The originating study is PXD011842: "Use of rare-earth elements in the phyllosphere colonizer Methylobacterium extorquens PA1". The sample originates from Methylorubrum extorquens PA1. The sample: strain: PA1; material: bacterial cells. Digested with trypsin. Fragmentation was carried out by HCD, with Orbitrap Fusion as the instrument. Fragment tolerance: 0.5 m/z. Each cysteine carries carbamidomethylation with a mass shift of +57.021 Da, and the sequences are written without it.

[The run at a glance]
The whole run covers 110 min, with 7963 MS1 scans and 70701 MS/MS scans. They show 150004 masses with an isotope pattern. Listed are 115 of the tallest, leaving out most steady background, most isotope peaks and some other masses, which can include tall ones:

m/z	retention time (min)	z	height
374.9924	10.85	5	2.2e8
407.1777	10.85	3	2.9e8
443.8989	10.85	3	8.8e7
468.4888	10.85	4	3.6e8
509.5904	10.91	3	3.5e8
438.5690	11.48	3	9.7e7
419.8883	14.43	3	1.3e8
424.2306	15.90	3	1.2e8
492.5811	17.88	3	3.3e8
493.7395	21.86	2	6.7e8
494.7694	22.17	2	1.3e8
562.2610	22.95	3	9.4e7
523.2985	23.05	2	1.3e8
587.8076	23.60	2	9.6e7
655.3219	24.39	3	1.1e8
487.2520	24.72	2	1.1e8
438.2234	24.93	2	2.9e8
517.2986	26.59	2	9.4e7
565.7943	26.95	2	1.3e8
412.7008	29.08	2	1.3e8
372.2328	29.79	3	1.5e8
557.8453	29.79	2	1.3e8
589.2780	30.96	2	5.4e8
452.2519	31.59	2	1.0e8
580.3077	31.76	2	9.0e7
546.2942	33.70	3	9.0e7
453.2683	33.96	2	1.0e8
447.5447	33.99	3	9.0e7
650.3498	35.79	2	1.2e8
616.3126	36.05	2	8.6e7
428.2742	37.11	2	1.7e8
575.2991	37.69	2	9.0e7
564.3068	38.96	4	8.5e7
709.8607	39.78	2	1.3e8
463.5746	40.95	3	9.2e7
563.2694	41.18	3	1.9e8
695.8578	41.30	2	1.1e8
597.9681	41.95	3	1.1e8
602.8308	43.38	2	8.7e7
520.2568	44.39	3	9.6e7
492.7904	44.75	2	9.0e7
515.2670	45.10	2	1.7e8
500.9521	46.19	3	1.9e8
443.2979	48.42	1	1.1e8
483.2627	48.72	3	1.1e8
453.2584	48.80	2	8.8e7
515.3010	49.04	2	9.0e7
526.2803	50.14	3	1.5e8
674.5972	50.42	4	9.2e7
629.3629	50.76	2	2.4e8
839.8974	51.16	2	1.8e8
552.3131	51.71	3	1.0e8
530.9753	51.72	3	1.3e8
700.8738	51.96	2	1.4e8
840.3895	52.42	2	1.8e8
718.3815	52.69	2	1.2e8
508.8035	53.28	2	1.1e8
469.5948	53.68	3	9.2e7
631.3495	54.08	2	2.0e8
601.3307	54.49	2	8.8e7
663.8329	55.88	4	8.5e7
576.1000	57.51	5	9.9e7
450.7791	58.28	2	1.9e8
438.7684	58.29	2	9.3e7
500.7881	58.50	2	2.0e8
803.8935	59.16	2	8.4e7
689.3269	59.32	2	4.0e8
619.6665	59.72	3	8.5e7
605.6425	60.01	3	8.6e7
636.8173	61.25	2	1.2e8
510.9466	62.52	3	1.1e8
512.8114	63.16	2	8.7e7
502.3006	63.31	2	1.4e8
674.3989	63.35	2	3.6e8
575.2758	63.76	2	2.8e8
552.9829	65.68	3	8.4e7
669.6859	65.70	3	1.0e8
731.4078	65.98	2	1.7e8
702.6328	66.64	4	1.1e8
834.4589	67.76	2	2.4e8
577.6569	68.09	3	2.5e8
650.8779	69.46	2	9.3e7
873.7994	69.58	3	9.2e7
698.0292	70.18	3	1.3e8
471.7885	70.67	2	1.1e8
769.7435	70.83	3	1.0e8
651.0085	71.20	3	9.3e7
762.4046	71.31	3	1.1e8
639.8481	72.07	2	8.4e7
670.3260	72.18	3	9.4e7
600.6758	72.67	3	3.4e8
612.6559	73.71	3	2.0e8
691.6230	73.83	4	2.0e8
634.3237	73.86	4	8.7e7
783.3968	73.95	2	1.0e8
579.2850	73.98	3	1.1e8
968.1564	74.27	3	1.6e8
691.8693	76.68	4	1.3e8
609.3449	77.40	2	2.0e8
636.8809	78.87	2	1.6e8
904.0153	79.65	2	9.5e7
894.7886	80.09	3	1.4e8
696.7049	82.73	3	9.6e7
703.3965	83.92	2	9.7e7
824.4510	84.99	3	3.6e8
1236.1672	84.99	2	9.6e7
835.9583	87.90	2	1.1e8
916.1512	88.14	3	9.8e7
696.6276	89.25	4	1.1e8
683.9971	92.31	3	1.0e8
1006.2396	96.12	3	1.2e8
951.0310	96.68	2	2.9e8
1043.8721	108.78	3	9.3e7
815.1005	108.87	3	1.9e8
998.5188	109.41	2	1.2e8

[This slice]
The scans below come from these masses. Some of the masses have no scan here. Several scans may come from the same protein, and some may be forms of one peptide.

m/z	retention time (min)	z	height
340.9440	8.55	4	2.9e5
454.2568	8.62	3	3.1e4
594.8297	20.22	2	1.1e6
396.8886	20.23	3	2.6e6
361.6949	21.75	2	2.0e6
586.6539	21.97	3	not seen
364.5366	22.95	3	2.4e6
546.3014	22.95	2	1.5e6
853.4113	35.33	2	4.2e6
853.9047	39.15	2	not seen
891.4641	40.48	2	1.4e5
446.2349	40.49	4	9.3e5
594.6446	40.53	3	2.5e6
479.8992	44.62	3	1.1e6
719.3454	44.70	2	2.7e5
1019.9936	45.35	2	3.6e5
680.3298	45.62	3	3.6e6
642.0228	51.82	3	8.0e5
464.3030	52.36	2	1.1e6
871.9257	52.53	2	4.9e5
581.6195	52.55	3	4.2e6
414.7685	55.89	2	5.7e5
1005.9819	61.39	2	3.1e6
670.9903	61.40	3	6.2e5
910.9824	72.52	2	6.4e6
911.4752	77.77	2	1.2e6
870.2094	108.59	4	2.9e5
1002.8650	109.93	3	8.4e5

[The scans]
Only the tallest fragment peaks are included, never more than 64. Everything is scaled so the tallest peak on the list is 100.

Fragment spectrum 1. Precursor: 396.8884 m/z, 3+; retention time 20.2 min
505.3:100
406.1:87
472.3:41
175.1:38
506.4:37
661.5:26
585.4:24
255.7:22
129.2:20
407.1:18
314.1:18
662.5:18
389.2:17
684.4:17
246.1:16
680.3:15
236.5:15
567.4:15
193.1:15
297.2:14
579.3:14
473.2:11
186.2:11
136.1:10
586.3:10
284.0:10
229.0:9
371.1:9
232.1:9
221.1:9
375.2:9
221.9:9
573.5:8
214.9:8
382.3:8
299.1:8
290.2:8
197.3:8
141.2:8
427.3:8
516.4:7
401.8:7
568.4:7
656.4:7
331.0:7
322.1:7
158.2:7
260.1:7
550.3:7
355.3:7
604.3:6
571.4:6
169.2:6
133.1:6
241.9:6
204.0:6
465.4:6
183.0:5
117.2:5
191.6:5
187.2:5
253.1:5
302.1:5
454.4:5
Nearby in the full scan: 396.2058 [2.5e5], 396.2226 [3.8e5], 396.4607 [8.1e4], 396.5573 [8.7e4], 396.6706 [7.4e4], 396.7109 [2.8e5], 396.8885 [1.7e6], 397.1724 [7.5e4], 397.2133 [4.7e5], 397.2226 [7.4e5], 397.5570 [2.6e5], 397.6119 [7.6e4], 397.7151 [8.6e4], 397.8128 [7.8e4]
Fragment matches: 175.1 (y1 +R), 246.1 (y2 +A), 406.1 (y3 +C), 505.3 (y4 +V), 253.1 (y4²⁺), 604.3 (y5 +V), 661.5 (y6 +G), 186.2 (b2 +KG), 314.1 (b3 +Q), 427.3 (b4 +L), 585.4 (b6 +TG), 684.4 (b7 +V), 472.3 (b9²⁺ +VC), 389.2 (y3-NH3), 255.7 (b5-H2O²⁺), 407.1 (y3 13C), 506.4 (y4 13C), 586.3 (b6 13C)
Match: KGQLTGVVCAR, probability 0.99
From: Glutamate synthase subunit beta (KEC54_18005, A0AAX3WBY2, Methylorubrum extorquens)

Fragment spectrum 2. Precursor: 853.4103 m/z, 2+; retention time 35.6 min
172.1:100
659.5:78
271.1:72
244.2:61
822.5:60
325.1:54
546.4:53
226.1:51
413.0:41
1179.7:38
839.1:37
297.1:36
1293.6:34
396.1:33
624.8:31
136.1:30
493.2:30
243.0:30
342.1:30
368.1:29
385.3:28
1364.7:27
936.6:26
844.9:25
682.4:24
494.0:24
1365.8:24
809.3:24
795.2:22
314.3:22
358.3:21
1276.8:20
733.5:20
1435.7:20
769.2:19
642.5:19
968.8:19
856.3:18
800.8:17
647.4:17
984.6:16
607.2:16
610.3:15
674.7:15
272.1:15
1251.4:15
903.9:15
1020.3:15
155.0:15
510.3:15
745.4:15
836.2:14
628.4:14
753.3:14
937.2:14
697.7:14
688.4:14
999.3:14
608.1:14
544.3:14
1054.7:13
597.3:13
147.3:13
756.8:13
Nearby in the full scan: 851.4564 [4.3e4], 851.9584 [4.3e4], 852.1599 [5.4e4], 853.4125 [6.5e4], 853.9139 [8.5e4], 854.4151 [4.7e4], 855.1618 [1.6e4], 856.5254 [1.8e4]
Fragment matches: 147.3 (y1 +K), 244.2 (y2 +P), 358.3 (y3 +N), 546.4 (y5 +TS), 659.5 (y6 +L), 822.5 (y7 +Y), 936.6 (y8 +N), 1179.7 (y10 +DQ), 1293.6 (y11 +N), 647.4 (y11²⁺), 1364.7 (y12 +A), 1435.7 (y13 +A), 172.1 (b2 +GN), 271.1 (b3 +V), 342.1 (b4 +A), 413.0 (b5 +A), 226.1 (y2-H2O), 155.0 (b2-NH3), 325.1 (b4-NH3), 396.1 (b5-NH3), 510.3 (b6-NH3), 753.3 (b8-NH3), 243.0 (a3), 314.3 (a4), 385.3 (a5), 642.5 (b7 or y6-NH3), 136.1 (Y immonium), 1365.8 (y12 13C)
Match: GNVAANDQNYLTSNPK, probability 0.99
From: Glutamate synthase subunit beta (KEC54_18005, A0AAX3WBY2, Methylorubrum extorquens)

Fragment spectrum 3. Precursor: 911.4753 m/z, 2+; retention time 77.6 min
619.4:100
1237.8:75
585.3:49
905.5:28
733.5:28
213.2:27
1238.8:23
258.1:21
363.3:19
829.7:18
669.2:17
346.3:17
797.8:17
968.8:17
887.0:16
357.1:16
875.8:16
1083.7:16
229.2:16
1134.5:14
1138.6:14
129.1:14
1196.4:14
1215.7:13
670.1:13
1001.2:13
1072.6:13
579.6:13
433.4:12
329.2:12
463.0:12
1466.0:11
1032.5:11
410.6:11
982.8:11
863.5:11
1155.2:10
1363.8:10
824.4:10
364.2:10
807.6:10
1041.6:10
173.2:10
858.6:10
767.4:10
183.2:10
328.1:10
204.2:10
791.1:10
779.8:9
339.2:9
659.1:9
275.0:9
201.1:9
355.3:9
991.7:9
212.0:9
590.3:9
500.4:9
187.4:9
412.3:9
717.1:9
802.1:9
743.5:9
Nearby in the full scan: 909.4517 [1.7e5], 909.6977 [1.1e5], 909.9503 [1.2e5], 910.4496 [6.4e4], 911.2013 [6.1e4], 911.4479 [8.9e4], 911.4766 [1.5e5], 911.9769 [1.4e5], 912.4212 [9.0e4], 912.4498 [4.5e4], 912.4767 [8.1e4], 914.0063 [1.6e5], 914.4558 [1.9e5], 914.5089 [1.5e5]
Fragment matches: 204.2 (y2 +GK), 275.0 (y3 +A), 346.3 (y4 +A), 669.2 (y7 +PIL), 968.8 (y10 +GEL), 1083.7 (y11 +N[Deamidated]), 1237.8 (y13 +PG), 619.4 (y13²⁺), 1466.0 (y15 +PM), 733.5 (y15²⁺), 357.1 (b4), 585.3 (b6 +PM), 1363.8 (b14), 339.2 (b4-H2O), 129.1 (a2 or y1-H2O), 329.2 (a4 or y4-NH3), 1238.8 (y13 13C)
Match: VGAEPMPGN[Deamidated]GELPILAAGK, probability 0.95
From: Glutamate synthase subunit beta (KEC54_18005, A0AAX3WBY2, Methylorubrum extorquens)

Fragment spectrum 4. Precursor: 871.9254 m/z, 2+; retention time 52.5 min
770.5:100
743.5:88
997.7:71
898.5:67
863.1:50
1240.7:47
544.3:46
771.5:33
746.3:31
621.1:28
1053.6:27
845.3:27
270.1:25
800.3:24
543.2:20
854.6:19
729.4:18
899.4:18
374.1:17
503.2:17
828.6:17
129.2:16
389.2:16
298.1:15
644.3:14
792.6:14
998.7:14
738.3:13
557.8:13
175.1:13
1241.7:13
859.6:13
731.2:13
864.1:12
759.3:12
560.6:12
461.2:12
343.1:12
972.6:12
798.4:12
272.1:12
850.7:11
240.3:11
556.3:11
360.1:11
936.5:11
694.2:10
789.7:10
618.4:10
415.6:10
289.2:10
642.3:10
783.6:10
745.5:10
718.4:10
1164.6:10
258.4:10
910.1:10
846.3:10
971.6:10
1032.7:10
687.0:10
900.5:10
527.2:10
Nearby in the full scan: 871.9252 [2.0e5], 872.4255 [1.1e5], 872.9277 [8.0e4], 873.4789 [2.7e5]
Fragment matches: 175.1 (y1 +R), 289.2 (y2 +N), 360.1 (y3 +A), 544.3 (y5 +PS), 770.5 (y7 +PE), 898.5 (y8 +K), 997.7 (y9 +V), 1240.7 (y11 +GW), 621.1 (y11²⁺), 743.5 (y13²⁺ +NM), 503.2 (b4), 746.3 (b6 +GW), 845.3 (b7 +V), 272.1 (y2-NH3), 543.2 (b5-NH3), 729.4 (b6-NH3), 1053.6 (b9-NH3), 718.4 (a6), 863.1 (precursor-H2O²⁺), 771.5 (y7 13C), 846.3 (b7 13C), 899.4 (y8 13C), 998.7 (y9 13C), 1241.7 (y11 13C)
Match: AWNMGWVKPEPSANR, probability 0.99
From: Glutamate synthase subunit beta (KEC54_18005, A0AAX3WBY2, Methylorubrum extorquens)

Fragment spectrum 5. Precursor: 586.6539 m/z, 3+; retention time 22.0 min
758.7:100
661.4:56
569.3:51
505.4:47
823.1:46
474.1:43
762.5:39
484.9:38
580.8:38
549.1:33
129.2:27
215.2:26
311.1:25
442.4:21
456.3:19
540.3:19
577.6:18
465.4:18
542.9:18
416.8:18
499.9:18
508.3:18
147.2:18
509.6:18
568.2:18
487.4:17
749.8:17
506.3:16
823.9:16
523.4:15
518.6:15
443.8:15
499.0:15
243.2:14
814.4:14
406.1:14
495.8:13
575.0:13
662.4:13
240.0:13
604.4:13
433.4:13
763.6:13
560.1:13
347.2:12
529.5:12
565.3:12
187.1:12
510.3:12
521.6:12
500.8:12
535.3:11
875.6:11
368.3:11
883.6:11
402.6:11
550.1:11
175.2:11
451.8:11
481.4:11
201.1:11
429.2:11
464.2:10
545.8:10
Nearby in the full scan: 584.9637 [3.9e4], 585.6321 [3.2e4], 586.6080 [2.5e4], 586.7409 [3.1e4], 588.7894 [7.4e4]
Against scan 1, the neutral mass is about 569.30 Da heavier. Shared peaks include that scan's y1, y3, y4, y5 and y6. Shifted by that mass: scan 1's b3 to 883.6 (b8 here).
Fragment matches: 175.2 (y1 +R), 406.1 (y3 +CA), 505.4 (y4 +V), 604.4 (y5 +V), 661.4 (y6 +G), 762.5 (y7 +T), 875.6 (y8 +L), 758.7 (y14²⁺), 823.1 (y15²⁺ +E), 243.2 (b2 +LE), 883.6 (b8), 442.4 (b8²⁺), 499.0 (b9²⁺ +L), 215.2 (a2), 487.4 (y4-H2O or y13³⁺), 549.1 (y15³⁺ or b10²⁺), 580.8 (precursor-H2O³⁺), 506.3 (y4 13C), 662.4 (y6 13C), 763.6 (y7 13C)
Match: LEGNRKGQLTGVVCAR, probability 0.99
From: Glutamate synthase subunit beta (KEC54_18005, A0AAX3WBY2, Methylorubrum extorquens)

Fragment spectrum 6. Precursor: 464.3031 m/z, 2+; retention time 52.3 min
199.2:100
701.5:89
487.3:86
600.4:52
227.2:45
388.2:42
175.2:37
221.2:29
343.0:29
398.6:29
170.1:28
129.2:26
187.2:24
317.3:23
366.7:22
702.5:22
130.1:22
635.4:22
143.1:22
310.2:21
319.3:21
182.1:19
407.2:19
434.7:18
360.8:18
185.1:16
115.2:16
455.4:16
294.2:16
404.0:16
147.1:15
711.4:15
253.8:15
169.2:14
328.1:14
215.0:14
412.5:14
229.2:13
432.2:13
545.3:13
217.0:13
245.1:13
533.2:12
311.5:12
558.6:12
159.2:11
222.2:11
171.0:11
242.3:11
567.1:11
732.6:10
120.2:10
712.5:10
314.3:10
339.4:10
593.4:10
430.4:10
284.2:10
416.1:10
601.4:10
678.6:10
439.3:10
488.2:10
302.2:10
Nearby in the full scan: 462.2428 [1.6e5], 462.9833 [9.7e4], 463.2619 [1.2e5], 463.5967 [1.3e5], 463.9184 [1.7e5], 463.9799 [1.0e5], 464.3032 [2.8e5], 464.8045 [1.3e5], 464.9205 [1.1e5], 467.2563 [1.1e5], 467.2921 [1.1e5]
Fragment matches: 175.2 (y1 +R), 317.3 (y3 +AA), 388.2 (y4 +A), 487.3 (y5 +V), 600.4 (y6 +L), 701.5 (y7 +T), 227.2 (b2 +LL), 229.2 (y2-NH3), 310.2 (b3-H2O), 593.4 (b6-H2O), 199.2 (a2), 455.4 (precursor-H2O²⁺), 488.2 (y5 13C), 601.4 (y6 13C), 702.5 (y7 13C)
Match: LLTLVAAAR, probability 0.99
From: DUF58 domain-containing protein (TK0001_4550, A0A2N9AUZ2, Methylorubrum extorquens)

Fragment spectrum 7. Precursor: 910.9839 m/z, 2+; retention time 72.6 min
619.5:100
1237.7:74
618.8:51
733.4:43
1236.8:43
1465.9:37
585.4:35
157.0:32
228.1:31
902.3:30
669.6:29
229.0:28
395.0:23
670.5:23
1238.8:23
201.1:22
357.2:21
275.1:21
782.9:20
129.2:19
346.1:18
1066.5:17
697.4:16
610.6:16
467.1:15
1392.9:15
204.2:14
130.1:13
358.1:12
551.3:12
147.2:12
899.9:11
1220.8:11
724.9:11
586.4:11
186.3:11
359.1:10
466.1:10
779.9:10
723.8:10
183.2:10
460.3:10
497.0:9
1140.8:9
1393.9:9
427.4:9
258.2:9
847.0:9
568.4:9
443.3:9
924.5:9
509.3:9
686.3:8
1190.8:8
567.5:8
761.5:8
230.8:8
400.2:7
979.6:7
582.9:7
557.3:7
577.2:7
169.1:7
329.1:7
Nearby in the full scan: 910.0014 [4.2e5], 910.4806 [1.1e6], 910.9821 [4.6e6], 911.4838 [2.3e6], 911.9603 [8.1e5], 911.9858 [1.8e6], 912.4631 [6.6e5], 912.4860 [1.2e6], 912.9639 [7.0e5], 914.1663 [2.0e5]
Relative to scan 3, the neutral mass is about 0.98 Da lighter. The peaks in common include that scan's b4, b6, y2, y3, y4 and y7.
Fragment matches: 147.2 (y1 +K), 204.2 (y2 +G), 275.1 (y3 +A), 346.1 (y4 +A), 669.6 (y7 +PIL), 1236.8 (y13), 618.8 (y13²⁺), 157.0 (b2 +VG), 228.1 (b3 +A), 357.2 (b4 +E), 585.4 (b6 +PM), 258.2 (y3-NH3), 557.3 (a6), 129.2 (a2 or y1-H2O), 902.3 (precursor-H2O²⁺), 586.4 (b6 13C)
Match: VGAEPMPGNGELPILAAGK, probability 0.99
From: Glutamate synthase subunit beta (KEC54_18005, A0AAX3WBY2, Methylorubrum extorquens)

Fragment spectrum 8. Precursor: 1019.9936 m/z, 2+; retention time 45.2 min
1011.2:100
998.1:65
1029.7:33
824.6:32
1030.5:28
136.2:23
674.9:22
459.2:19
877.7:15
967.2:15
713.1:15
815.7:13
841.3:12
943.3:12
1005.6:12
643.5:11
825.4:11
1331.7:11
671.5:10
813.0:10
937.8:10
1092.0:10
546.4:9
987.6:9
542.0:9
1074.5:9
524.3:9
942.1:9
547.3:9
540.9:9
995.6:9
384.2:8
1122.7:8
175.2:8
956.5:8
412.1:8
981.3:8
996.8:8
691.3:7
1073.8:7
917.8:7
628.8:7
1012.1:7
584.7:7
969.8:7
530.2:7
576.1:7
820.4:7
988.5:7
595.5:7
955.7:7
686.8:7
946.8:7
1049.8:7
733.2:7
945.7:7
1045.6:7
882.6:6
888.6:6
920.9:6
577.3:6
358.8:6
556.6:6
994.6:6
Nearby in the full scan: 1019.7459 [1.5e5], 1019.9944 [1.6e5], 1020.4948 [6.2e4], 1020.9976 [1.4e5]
Fragment matches: 175.2 (y1 +R), 546.4 (y9²⁺), 674.9 (y12²⁺ +GAE), 882.6 (y16²⁺), 969.8 (y18²⁺ +SS), 691.3 (b7), 1074.5 (y9-NH3), 1331.7 (y12-NH3), 1011.2 (precursor-H2O²⁺)
Match: TSSSQAEGAEREFQAATLR, probability 0.90
From: Glutamate synthase subunit beta (KEC54_18005, A0AAX3WBY2, Methylorubrum extorquens)

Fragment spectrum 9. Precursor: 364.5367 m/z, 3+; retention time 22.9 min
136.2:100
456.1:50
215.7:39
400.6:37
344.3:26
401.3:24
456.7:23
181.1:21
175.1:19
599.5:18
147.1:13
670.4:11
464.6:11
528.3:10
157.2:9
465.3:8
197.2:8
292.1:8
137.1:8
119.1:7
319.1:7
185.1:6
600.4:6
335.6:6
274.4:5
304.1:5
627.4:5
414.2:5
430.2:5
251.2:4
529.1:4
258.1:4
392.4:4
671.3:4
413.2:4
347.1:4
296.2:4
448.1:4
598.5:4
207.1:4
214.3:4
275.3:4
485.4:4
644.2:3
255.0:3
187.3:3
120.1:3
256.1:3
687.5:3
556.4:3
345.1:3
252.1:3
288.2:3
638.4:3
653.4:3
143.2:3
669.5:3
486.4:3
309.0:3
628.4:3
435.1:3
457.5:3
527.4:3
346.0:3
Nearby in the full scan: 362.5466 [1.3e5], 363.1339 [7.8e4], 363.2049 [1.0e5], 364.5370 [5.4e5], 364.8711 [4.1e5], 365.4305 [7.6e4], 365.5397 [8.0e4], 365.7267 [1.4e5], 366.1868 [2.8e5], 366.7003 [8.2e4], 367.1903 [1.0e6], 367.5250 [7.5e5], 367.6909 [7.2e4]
Fragment matches: 175.1 (y1 +R), 215.7 (y3²⁺ +RV), 687.5 (y6 +AAD), 344.3 (y6²⁺), 400.6 (y7²⁺ +L), 464.6 (y8²⁺ +Q), 292.1 (b2 +YQ), 157.2 (y1-H2O), 528.3 (y4-NH3), 670.4 (y6-NH3), 136.2 (Y immonium), 529.1 (y4-NH3 13C), 671.3 (y6-NH3 13C)
Match: YQLAADRVR, probability 0.99
From: Glutamate synthase subunit beta (KEC54_18005, A0AAX3WBY2, Methylorubrum extorquens)

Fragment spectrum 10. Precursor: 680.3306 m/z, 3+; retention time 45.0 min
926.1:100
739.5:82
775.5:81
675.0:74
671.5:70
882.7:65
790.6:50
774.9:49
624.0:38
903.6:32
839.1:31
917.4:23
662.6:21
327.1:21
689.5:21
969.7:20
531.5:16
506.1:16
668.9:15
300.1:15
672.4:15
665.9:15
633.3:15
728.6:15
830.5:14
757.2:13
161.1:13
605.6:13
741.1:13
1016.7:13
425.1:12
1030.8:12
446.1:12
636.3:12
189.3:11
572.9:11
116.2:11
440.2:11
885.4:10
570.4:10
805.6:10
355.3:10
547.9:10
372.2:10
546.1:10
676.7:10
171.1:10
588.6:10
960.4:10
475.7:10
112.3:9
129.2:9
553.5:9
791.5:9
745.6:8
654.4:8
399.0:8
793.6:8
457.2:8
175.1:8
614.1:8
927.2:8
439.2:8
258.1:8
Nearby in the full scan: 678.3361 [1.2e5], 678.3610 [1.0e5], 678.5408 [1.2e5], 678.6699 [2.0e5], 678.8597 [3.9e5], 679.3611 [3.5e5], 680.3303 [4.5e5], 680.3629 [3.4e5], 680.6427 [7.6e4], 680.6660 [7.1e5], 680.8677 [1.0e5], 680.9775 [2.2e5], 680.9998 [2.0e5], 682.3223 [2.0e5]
Same neutral mass as scan 8, at another charge and at about the same time. Recurring here: scan 8's y1, y12²⁺, y16²⁺ and y18²⁺.
Fragment matches: 175.1 (y1 +R), 531.5 (y5), 675.0 (y12²⁺), 739.5 (y13²⁺ +E), 774.9 (y14²⁺ +A), 839.1 (y15²⁺ +Q), 882.7 (y16²⁺ +S), 926.1 (y17²⁺ +S), 969.7 (y18²⁺ +S), 189.3 (b2 +TS), 790.6 (b15²⁺), 372.2 (y3-NH3), 171.1 (b2-H2O), 258.1 (b3-H2O), 161.1 (a2)
Match: TSSSQAEGAEREFQAATLR, probability 0.99
From: Glutamate synthase subunit beta (KEC54_18005, A0AAX3WBY2, Methylorubrum extorquens)

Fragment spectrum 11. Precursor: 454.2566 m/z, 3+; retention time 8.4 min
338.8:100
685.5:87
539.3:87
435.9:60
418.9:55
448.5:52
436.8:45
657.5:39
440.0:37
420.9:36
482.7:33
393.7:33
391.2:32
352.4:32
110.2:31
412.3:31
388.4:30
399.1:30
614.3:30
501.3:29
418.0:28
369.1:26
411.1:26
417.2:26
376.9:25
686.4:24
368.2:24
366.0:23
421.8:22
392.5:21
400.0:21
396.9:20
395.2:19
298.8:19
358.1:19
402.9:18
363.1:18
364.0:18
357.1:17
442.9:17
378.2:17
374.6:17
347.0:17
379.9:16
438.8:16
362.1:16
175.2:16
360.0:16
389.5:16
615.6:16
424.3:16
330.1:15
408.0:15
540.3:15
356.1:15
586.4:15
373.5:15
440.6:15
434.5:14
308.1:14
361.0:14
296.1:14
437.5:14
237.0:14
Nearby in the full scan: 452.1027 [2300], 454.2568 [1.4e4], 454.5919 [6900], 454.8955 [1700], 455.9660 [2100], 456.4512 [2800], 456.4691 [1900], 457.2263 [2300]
Fragment matches: 175.2 (y1 +R), 369.1 (y3 +HG), 539.3 (y5 +GL), 338.8 (y6²⁺ +H), 501.3 (b5), 614.3 (b6 +L), 685.5 (b7 +A), 448.5 (precursor-H2O³⁺), 110.2 (H immonium), 540.3 (y5 13C), 686.4 (b7 13C)
Match: RVSGTLAHGLHGR, probability 0.99
From: DUF58 domain-containing protein (TK0001_4550, A0A2N9AUZ2, Methylorubrum extorquens)

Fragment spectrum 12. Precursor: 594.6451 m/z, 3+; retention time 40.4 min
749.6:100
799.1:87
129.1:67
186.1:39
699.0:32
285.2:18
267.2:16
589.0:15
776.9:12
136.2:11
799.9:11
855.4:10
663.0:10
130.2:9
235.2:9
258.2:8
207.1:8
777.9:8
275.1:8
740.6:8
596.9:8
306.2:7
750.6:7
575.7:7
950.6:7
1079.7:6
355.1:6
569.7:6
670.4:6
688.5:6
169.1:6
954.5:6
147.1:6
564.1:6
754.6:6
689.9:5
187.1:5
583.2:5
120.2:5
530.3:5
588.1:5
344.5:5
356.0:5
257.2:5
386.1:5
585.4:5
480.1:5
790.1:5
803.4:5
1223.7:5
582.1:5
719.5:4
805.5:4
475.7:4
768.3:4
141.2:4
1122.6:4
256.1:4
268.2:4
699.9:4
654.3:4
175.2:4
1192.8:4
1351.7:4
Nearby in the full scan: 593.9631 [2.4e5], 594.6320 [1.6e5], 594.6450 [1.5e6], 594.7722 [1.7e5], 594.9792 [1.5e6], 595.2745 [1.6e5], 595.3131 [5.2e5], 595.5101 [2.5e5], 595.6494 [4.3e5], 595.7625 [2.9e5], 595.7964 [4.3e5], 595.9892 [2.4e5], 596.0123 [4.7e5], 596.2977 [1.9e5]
Fragment matches: 147.1 (y1 +K), 275.1 (y2 +Q), 688.5 (y5 +RQE), 803.4 (y6 +D), 950.6 (y7 +F), 475.7 (y7²⁺), 1079.7 (y8 +E), 1192.8 (y9 +L), 596.9 (y9²⁺), 699.0 (y11²⁺ +GF), 749.6 (y12²⁺ +T), 799.1 (y13²⁺ +V), 186.1 (b2 +GK), 285.2 (b3 +V), 754.6 (b13²⁺), 129.1 (y1-H2O), 258.2 (y2-NH3), 169.1 (b2-NH3), 267.2 (b3-H2O), 589.0 (precursor-H2O³⁺), 120.2 (F immonium)
Match: GKVTGFLEFDRQEQK, probability 0.99
From: Glutamate synthase subunit beta (KEC54_18005, A0AAX3WBY2, Methylorubrum extorquens)

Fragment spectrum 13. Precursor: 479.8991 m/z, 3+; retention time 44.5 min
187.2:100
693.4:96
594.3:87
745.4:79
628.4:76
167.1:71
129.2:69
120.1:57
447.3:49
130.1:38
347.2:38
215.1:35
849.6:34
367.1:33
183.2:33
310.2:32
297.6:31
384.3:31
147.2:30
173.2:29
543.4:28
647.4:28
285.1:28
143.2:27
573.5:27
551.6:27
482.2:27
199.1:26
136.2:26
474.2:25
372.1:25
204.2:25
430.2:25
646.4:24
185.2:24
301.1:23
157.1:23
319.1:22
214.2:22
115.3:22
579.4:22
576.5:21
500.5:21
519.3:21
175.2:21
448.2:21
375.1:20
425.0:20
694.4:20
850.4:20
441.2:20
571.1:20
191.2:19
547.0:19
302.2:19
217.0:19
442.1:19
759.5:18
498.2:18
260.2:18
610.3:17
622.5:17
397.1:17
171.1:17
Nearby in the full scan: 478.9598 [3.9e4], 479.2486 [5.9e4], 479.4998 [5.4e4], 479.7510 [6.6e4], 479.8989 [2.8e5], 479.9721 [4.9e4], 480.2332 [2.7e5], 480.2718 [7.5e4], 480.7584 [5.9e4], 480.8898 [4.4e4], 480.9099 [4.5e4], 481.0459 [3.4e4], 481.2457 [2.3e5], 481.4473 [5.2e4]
Fragment matches: 147.2 (y1 +K), 310.2 (y2 +Y), 447.3 (y3 +H), 594.3 (y4 +F), 693.4 (y5 +V), 397.1 (y6²⁺ +V), 849.6 (y7 +G), 260.2 (b2 +QM), 745.4 (b7), 129.2 (y1-H2O), 430.2 (y3-NH3), 372.1 (b3-NH3), 646.4 (b6 or b11²⁺), 474.2 (precursor-H2O³⁺), 120.1 (F immonium), 136.2 (Y immonium), 448.2 (y3 13C), 694.4 (y5 13C), 850.4 (y7 13C)
Match: QMEAEGVVFHYK, probability 0.99
From: Glutamate synthase subunit beta (KEC54_18005, A0AAX3WBY2, Methylorubrum extorquens)

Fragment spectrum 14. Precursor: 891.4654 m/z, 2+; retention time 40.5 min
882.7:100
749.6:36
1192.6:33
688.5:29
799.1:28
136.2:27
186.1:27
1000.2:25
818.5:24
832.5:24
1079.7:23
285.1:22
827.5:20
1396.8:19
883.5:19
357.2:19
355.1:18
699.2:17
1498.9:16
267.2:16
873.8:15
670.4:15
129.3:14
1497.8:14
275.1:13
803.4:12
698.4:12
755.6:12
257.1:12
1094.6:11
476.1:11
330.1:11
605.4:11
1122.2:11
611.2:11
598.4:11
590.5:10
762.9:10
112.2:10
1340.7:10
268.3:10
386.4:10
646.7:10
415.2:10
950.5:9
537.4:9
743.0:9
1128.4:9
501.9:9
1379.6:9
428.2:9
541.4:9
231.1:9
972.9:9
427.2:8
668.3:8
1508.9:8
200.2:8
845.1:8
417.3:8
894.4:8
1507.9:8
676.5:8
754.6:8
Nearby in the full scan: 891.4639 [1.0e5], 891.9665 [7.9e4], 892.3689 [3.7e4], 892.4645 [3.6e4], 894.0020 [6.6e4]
Same neutral mass as scan 12, in a different charge state and at about the same time. The peaks in common include scan 12's y5, y6, y7, y8, y9, y11²⁺, y12²⁺ and y13²⁺.
Fragment matches: 275.1 (y2 +QK), 688.5 (y5 +RQE), 803.4 (y6 +D), 950.5 (y7 +F), 1079.7 (y8 +E), 1192.6 (y9 +L), 1396.8 (y11 +GF), 699.2 (y11²⁺), 1497.8 (y12 +T), 749.6 (y12²⁺), 799.1 (y13²⁺ +V), 186.1 (b2 +GK), 285.1 (b3 +V), 386.4 (b4 +T), 590.5 (b6 +GF), 832.5 (b8 +LE), 1094.6 (b10 +FD), 1507.9 (b13 +RQE), 754.6 (b13²⁺), 818.5 (b14²⁺ +Q), 267.2 (b3-H2O), 257.1 (y2-H2O or a3), 670.4 (y5-H2O or y10²⁺), 882.7 (precursor-H2O²⁺), 1508.9 (b13 13C)
Match: GKVTGFLEFDRQEQK, probability 0.99
From: Glutamate synthase subunit beta (KEC54_18005, A0AAX3WBY2, Methylorubrum extorquens)

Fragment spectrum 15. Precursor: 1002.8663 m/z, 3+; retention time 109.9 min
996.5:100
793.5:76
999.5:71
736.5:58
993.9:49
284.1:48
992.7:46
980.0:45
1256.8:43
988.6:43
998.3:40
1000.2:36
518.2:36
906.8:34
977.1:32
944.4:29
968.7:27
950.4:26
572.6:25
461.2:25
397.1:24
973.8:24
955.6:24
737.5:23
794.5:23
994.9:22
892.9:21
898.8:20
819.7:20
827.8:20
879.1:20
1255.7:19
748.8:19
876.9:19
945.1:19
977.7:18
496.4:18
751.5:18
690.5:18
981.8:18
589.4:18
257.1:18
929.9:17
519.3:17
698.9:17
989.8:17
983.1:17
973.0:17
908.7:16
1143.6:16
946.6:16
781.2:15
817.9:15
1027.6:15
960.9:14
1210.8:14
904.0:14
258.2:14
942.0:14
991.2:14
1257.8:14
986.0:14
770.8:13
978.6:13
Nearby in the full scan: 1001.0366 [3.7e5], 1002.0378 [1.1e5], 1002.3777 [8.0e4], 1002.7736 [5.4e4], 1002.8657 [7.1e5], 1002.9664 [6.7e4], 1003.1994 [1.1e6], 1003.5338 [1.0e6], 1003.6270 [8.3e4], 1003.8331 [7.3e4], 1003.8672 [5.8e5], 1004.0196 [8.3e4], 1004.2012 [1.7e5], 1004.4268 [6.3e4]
Fragment matches: 461.2 (y4), 518.2 (y5 +G), 589.4 (y6 +A), 736.5 (y7 +F), 793.5 (y8 +G), 906.8 (y9 +I), 977.7 (y10 +A), 1255.7 (y12 +FM), 827.8 (y16²⁺), 1143.6 (b10), 572.6 (b10²⁺), 770.8 (b14²⁺), 876.9 (b16²⁺ +LV), 950.4 (b17²⁺ +F), 1027.6 (b9-NH3), 257.1 (a2 or y2-H2O), 1256.8 (b11 or y24²⁺), 737.5 (y7 13C), 794.5 (y8 13C), 978.6 (y10 13C)
Match: RQPIEGSEFVLPADLVFMAIGFAGSVQK, probability 0.99
From: Glutamate synthase subunit beta (KEC54_18005, A0AAX3WBY2, Methylorubrum extorquens)

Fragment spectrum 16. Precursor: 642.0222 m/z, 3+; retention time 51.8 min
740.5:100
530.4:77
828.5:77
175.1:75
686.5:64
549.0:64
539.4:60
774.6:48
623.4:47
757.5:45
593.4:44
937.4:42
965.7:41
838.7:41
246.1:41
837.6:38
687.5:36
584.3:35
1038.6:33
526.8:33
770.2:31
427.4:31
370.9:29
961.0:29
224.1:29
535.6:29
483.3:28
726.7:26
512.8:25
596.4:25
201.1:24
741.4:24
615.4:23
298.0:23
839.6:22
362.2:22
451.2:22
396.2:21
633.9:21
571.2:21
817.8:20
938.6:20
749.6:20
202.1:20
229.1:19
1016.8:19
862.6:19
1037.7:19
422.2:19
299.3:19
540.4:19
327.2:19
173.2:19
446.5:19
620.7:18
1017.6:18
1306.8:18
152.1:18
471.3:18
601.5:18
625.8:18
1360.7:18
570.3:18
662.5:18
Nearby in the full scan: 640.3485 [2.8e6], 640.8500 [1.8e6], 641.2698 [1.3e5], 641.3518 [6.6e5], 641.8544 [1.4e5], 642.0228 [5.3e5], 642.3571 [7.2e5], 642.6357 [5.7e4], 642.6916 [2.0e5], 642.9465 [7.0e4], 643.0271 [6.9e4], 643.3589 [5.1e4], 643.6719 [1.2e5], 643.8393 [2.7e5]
Fragment matches: 175.1 (y1 +R), 246.1 (y2 +A), 615.4 (y5 +QQL), 686.5 (y6 +A), 757.5 (y7 +A), 828.5 (y8 +A), 327.2 (b3 +RVA), 539.4 (b5 +VI), 596.4 (b6 +G), 740.5 (b8 +SG), 370.9 (b8²⁺), 837.6 (b9 +P), 965.7 (b11 +AG), 483.3 (b11²⁺), 549.0 (b12²⁺ +M), 584.3 (b13²⁺ +A), 229.1 (y2-NH3), 774.6 (b17-H2O²⁺), 299.3 (a3), 540.4 (b5 13C), 687.5 (y6 13C), 741.4 (b8 13C)
Match: RVAVIGSGPAGMAAAQQLAR, probability 0.99
From: Glutamate synthase subunit beta (KEC54_18005, A0AAX3WBY2, Methylorubrum extorquens)

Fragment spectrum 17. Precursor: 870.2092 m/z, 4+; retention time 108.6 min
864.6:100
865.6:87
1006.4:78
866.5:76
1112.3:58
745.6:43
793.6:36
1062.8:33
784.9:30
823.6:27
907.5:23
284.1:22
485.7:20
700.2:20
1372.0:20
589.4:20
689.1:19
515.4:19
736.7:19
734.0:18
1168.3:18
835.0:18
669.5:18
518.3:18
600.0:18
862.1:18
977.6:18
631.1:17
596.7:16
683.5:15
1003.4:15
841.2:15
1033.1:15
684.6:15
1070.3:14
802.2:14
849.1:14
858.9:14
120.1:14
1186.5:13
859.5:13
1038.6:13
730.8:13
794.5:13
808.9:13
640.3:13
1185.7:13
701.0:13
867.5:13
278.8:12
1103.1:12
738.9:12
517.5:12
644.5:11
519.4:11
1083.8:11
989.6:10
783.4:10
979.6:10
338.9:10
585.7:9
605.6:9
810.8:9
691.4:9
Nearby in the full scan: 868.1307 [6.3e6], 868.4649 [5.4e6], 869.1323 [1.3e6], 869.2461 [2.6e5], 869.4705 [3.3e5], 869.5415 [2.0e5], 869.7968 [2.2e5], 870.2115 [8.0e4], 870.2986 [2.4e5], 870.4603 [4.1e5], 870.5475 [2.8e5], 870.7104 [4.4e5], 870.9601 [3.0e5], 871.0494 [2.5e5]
Against scan 15, this peptide measures about 471.23 Da heavier. The peaks in common include that scan's y5, y6, y7, y8 and y10. Shifted by that mass, divided by the ion's charge: that scan's b14²⁺ to 1006.4 (b18²⁺ here), b16²⁺ to 1112.3 (b20²⁺ here), b17²⁺ to 1185.7 (b21²⁺ here).
Fragment matches: 518.3 (y5), 589.4 (y6 +A), 736.7 (y7 +F), 793.6 (y8 +G), 977.6 (y10 +AI), 864.6 (b15²⁺), 1006.4 (b18²⁺ +PAD), 1062.8 (b19²⁺ +L), 1112.3 (b20²⁺ +V), 1185.7 (b21²⁺ +F), 1372.0 (b25²⁺), 120.1 (F immonium), 794.5 (y8 13C)
Match: VDEKRQPIEGSEFVLPADLVFMAIGFAGSVQK, probability 0.90
From: Glutamate synthase subunit beta (KEC54_18005, A0AAX3WBY2, Methylorubrum extorquens)

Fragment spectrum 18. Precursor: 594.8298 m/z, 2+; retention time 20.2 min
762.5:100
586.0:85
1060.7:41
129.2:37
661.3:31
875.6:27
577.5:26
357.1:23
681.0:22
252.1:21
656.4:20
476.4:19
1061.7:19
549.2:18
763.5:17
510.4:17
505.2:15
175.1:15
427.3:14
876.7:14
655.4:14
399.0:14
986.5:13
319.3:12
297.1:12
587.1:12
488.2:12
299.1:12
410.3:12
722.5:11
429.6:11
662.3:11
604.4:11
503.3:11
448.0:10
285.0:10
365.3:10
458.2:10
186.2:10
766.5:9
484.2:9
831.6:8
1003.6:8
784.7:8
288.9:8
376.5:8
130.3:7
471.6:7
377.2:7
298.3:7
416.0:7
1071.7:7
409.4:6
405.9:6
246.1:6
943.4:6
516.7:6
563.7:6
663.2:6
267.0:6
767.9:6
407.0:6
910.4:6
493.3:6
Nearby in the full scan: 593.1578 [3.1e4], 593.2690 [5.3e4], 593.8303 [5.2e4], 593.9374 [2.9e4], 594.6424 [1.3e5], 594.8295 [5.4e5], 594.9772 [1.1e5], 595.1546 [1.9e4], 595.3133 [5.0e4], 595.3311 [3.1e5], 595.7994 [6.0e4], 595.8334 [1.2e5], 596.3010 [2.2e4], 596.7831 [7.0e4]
The same neutral mass as scan 1, at another charge and at about the same time. Recurring here: scan 1's b2, b4, y1, y4, y5 and y6.
Fragment matches: 175.1 (y1 +R), 505.2 (y4 +VCA), 604.4 (y5 +V), 661.3 (y6 +G), 762.5 (y7 +T), 875.6 (y8 +L), 1003.6 (y9 +Q), 1060.7 (y10 +G), 186.2 (b2 +KG), 427.3 (b4 +QL), 943.4 (b9), 986.5 (y9-NH3), 493.3 (y9-H2O²⁺), 297.1 (b3-NH3), 409.4 (b4-H2O), 410.3 (b4-NH3), 510.4 (b5-H2O), 766.5 (b8-NH3), 586.0 (precursor-H2O²⁺), 662.3 (y6 13C), 763.5 (y7 13C), 876.7 (y8 13C), 1061.7 (y10 13C)
Match: KGQLTGVVCAR, probability 0.99
From: Glutamate synthase subunit beta (KEC54_18005, A0AAX3WBY2, Methylorubrum extorquens)

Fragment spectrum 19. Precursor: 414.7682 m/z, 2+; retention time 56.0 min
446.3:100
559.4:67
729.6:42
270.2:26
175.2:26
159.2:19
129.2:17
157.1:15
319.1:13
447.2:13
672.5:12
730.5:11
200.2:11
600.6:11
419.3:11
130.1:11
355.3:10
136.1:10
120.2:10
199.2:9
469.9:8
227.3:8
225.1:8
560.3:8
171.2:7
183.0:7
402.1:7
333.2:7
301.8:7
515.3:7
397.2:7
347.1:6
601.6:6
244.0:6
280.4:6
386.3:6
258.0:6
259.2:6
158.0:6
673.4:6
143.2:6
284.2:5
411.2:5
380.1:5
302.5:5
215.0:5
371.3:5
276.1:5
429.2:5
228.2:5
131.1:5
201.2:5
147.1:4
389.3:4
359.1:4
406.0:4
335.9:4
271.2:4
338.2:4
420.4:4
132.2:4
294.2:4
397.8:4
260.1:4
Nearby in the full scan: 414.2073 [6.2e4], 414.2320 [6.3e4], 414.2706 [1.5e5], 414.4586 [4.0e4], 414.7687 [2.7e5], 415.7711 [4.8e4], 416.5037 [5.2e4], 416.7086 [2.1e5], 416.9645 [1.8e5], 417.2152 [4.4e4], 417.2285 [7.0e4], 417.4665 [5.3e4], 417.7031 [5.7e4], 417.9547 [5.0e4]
Fragment matches: 175.2 (y1 +R), 276.1 (y2 +T), 389.3 (y3 +L), 446.3 (y4 +G), 559.4 (y5 +L), 672.5 (y6 +L), 729.6 (y7 +G), 157.1 (b2 +VG), 270.2 (b3 +L), 371.3 (y3-H2O), 129.2 (a2), 355.3 (a4), 447.2 (y4 13C), 560.3 (y5 13C), 673.4 (y6 13C), 730.5 (y7 13C)
Match: VGLLGLTR, probability 0.99
From: DUF58 domain-containing protein (TK0001_4550, A0A2N9AUZ2, Methylorubrum extorquens)

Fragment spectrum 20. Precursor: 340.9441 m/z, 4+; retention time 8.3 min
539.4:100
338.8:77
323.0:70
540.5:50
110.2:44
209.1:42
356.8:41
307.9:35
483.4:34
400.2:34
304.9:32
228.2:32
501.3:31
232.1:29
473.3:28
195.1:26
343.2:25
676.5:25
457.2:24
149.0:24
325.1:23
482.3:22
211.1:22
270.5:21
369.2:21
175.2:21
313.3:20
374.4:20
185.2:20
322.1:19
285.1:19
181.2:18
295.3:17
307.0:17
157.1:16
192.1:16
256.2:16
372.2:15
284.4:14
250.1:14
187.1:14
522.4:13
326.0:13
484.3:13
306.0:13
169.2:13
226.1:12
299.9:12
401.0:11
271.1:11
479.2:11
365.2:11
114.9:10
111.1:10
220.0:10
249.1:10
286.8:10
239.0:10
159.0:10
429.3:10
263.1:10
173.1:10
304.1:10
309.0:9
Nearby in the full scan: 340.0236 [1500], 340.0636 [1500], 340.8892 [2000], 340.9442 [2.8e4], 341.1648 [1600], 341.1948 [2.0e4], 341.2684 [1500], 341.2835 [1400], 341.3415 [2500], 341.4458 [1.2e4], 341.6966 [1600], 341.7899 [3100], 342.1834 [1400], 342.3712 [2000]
Same neutral mass as scan 11, at another charge and at about the same time. The peaks in common include that scan's b5, y1, y3, y5 and y6²⁺.
Fragment matches: 175.2 (y1 +R), 232.1 (y2 +G), 369.2 (y3 +H), 482.3 (y4 +L), 539.4 (y5 +G), 338.8 (y6²⁺ +H), 374.4 (y7²⁺ +A), 256.2 (b2 +RV), 400.2 (b4 +SG), 501.3 (b5 +T), 307.9 (b6²⁺ +L), 157.1 (y1-H2O), 228.2 (a2), 343.2 (b3 or b7²⁺), 110.2 (H immonium)
Match: RVSGTLAHGLHGR, probability 0.99
From: DUF58 domain-containing protein (TK0001_4550, A0A2N9AUZ2, Methylorubrum extorquens)

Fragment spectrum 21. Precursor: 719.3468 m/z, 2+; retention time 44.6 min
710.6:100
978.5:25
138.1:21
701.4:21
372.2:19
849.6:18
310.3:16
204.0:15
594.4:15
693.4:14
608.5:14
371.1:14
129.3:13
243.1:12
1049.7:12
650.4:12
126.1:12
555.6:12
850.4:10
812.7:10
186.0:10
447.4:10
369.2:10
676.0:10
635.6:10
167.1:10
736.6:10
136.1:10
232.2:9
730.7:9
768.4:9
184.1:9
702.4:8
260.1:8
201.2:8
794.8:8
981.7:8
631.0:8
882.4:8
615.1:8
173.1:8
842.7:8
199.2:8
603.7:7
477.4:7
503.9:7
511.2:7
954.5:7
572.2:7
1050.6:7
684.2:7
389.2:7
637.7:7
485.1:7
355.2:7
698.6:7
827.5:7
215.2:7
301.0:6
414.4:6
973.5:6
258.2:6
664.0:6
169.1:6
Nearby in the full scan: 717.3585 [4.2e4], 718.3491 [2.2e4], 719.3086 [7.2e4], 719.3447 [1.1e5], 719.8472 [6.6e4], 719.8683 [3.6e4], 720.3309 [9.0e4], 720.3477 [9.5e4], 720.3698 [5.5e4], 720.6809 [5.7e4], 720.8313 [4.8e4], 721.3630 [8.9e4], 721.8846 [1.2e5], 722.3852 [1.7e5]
The same neutral mass as scan 13, in a different charge state and at about the same time. The peaks in common include scan 13's b2, y2, y3, y4, y5 and y7.
Fragment matches: 310.3 (y2 +YK), 447.4 (y3 +H), 594.4 (y4 +F), 693.4 (y5 +V), 849.6 (y7 +GV), 978.5 (y8 +E), 1049.7 (y9 +A), 260.1 (b2 +QM), 389.2 (b3 +E), 129.3 (y1-H2O), 372.2 (b3-NH3), 572.2 (b5-NH3), 827.5 (b8-NH3), 973.5 (b9-H2O), 232.2 (a2), 710.6 (precursor-H2O²⁺), 136.1 (Y immonium), 850.4 (y7 13C), 1050.6 (y9 13C)
Match: QMEAEGVVFHYK, probability 0.99
From: Glutamate synthase subunit beta (KEC54_18005, A0AAX3WBY2, Methylorubrum extorquens)

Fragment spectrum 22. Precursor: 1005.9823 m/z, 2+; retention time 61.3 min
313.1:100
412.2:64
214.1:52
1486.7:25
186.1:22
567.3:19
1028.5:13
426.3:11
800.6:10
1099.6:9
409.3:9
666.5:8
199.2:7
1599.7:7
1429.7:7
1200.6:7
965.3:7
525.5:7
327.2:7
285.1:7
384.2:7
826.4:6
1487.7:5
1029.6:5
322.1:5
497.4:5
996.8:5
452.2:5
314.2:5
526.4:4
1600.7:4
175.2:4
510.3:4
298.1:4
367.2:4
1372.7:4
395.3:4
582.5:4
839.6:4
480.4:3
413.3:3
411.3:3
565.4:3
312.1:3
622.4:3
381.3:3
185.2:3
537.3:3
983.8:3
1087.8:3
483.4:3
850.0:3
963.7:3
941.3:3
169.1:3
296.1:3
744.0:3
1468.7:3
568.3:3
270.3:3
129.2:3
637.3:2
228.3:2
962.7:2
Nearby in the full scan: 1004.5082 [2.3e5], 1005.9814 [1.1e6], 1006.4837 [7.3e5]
Fragment matches: 175.2 (y1 +R), 322.1 (y2 +F), 409.3 (y3 +S), 510.3 (y4 +T), 567.3 (y5 +G), 666.5 (y6 +V), 826.4 (y7 +C), 941.3 (y8 +D), 1028.5 (y9 +S), 1099.6 (y10 +A), 1200.6 (y11 +T), 1372.7 (y13 +GD), 1429.7 (y14 +G), 1486.7 (y15 +G), 744.0 (y15²⁺), 1599.7 (y16 +I), 800.6 (y16²⁺), 850.0 (y17²⁺ +V), 214.1 (b2 +NV), 313.1 (b3 +V), 412.2 (b4 +V), 525.5 (b5 +I), 582.5 (b6 +G), 1468.7 (y15-H2O), 296.1 (b3-NH3), 395.3 (b4-NH3), 565.4 (b6-NH3), 622.4 (b7-NH3), 186.1 (a2), 285.1 (a3), 384.2 (a4), 497.4 (a5), 413.3 (b4 13C), 568.3 (y5 13C), 1029.6 (y9 13C), 1487.7 (y15 13C), 1600.7 (y16 13C)
Match: NVVVIGGGDTASDCVGTSFR, probability 0.99
From: Glutamate synthase subunit beta (KEC54_18005, A0AAX3WBY2, Methylorubrum extorquens)

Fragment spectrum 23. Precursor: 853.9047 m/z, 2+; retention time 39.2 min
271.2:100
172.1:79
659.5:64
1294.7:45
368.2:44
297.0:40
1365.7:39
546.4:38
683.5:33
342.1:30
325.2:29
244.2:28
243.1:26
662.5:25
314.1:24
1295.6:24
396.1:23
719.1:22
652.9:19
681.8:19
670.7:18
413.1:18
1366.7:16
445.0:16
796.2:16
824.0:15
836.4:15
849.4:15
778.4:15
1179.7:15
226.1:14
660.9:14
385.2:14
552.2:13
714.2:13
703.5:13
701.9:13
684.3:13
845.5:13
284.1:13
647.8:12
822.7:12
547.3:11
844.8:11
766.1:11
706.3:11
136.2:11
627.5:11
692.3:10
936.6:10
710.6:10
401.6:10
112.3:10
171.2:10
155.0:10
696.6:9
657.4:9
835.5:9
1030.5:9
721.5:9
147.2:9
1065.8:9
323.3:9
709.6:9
Against scan 2, this peptide measures about 0.99 Da heavier. The peaks in common include scan 2's b5, y1, y2, y5, y6, y8, y10 and y11²⁺.
Fragment matches: 147.2 (y1 +K), 244.2 (y2 +P), 445.0 (y4 +SN), 546.4 (y5 +T), 659.5 (y6 +L), 936.6 (y8 +NY), 1179.7 (y10 +DQ), 1294.7 (y11 +N[Deamidated]), 647.8 (y11²⁺), 1365.7 (y12 +A), 683.5 (y12²⁺), 719.1 (y13²⁺ +A), 172.1 (b2 +GN), 271.2 (b3 +V), 342.1 (b4 +A), 413.1 (b5 +A), 226.1 (y2-H2O), 155.0 (b2-NH3), 325.2 (b4-NH3), 396.1 (b5-NH3), 1030.5 (b10-H2O), 243.1 (a3), 314.1 (a4), 385.2 (a5), 844.8 (precursor-H2O²⁺), 136.2 (Y immonium), 547.3 (y5 13C), 1295.6 (y11 13C), 1366.7 (y12 13C)
Match: GNVAAN[Deamidated]DQNYLTSNPK, probability 0.80 / GNVAANDQ[Deamidated]NYLTSNPK, probability 0.10
From: Glutamate synthase subunit beta (KEC54_18005, A0AAX3WBY2, Methylorubrum extorquens)

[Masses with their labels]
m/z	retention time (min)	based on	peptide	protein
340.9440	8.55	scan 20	RVSGTLAHGLHGR	DUF58 domain-containing protein (A0A2N9AUZ2)
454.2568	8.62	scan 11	RVSGTLAHGLHGR	DUF58 domain-containing protein (A0A2N9AUZ2)
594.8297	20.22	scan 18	KGQLTGVVCAR	Glutamate synthase subunit beta (A0AAX3WBY2)
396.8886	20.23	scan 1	KGQLTGVVCAR	Glutamate synthase subunit beta (A0AAX3WBY2)
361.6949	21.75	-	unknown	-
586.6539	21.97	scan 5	LEGNRKGQLTGVVCAR	Glutamate synthase subunit beta (A0AAX3WBY2)
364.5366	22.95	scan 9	YQLAADRVR	Glutamate synthase subunit beta (A0AAX3WBY2)
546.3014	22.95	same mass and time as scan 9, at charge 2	YQLAADRVR	Glutamate synthase subunit beta (A0AAX3WBY2)
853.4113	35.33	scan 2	GNVAANDQNYLTSNPK	Glutamate synthase subunit beta (A0AAX3WBY2)
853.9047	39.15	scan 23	GNVAAN[Deamidated]DQNYLTSNPK (site uncertain)	Glutamate synthase subunit beta (A0AAX3WBY2)
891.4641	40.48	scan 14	GKVTGFLEFDRQEQK	Glutamate synthase subunit beta (A0AAX3WBY2)
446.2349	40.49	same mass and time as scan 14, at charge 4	GKVTGFLEFDRQEQK	Glutamate synthase subunit beta (A0AAX3WBY2)
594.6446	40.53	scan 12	GKVTGFLEFDRQEQK	Glutamate synthase subunit beta (A0AAX3WBY2)
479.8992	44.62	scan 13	QMEAEGVVFHYK	Glutamate synthase subunit beta (A0AAX3WBY2)
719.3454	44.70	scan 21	QMEAEGVVFHYK	Glutamate synthase subunit beta (A0AAX3WBY2)
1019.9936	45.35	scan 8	TSSSQAEGAEREFQAATLR	Glutamate synthase subunit beta (A0AAX3WBY2)
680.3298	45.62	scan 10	TSSSQAEGAEREFQAATLR	Glutamate synthase subunit beta (A0AAX3WBY2)
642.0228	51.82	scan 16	RVAVIGSGPAGMAAAQQLAR	Glutamate synthase subunit beta (A0AAX3WBY2)
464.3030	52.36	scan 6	LLTLVAAAR	DUF58 domain-containing protein (A0A2N9AUZ2)
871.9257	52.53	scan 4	AWNMGWVKPEPSANR	Glutamate synthase subunit beta (A0AAX3WBY2)
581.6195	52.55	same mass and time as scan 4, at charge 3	AWNMGWVKPEPSANR	Glutamate synthase subunit beta (A0AAX3WBY2)
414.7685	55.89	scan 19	VGLLGLTR	DUF58 domain-containing protein (A0A2N9AUZ2)
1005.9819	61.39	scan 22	NVVVIGGGDTASDCVGTSFR	Glutamate synthase subunit beta (A0AAX3WBY2)
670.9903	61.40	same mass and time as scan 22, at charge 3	NVVVIGGGDTASDCVGTSFR	Glutamate synthase subunit beta (A0AAX3WBY2)
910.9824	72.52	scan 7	VGAEPMPGNGELPILAAGK	Glutamate synthase subunit beta (A0AAX3WBY2)
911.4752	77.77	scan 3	VGAEPMPGN[Deamidated]GELPILAAGK	Glutamate synthase subunit beta (A0AAX3WBY2)
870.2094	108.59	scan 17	VDEKRQPIEGSEFVLPADLVFMAIGFAGSVQK	Glutamate synthase subunit beta (A0AAX3WBY2)
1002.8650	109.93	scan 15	RQPIEGSEFVLPADLVFMAIGFAGSVQK	Glutamate synthase subunit beta (A0AAX3WBY2)

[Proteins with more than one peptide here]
- Scans 1, 2, 3, 4, 5, 7, 8, 9, 10, 12, 13, 14, 15, 16, 17, 18, 21, 22 and 23: 13 peptides of Glutamate synthase subunit beta (KEC54_18005, A0AAX3WBY2, Methylorubrum extorquens). These scans cover residues 2-25, 129-143, 147-166, 204-215, 270-308, 342-408 and 422-437 of its 477 residues.
- Scans 6, 11, 19 and 20: 3 peptides of DUF58 domain-containing protein (TK0001_4550, A0A2N9AUZ2, Methylorubrum extorquens). These scans cover residues 38-50, 141-148 and 293-301 of its 304 residues.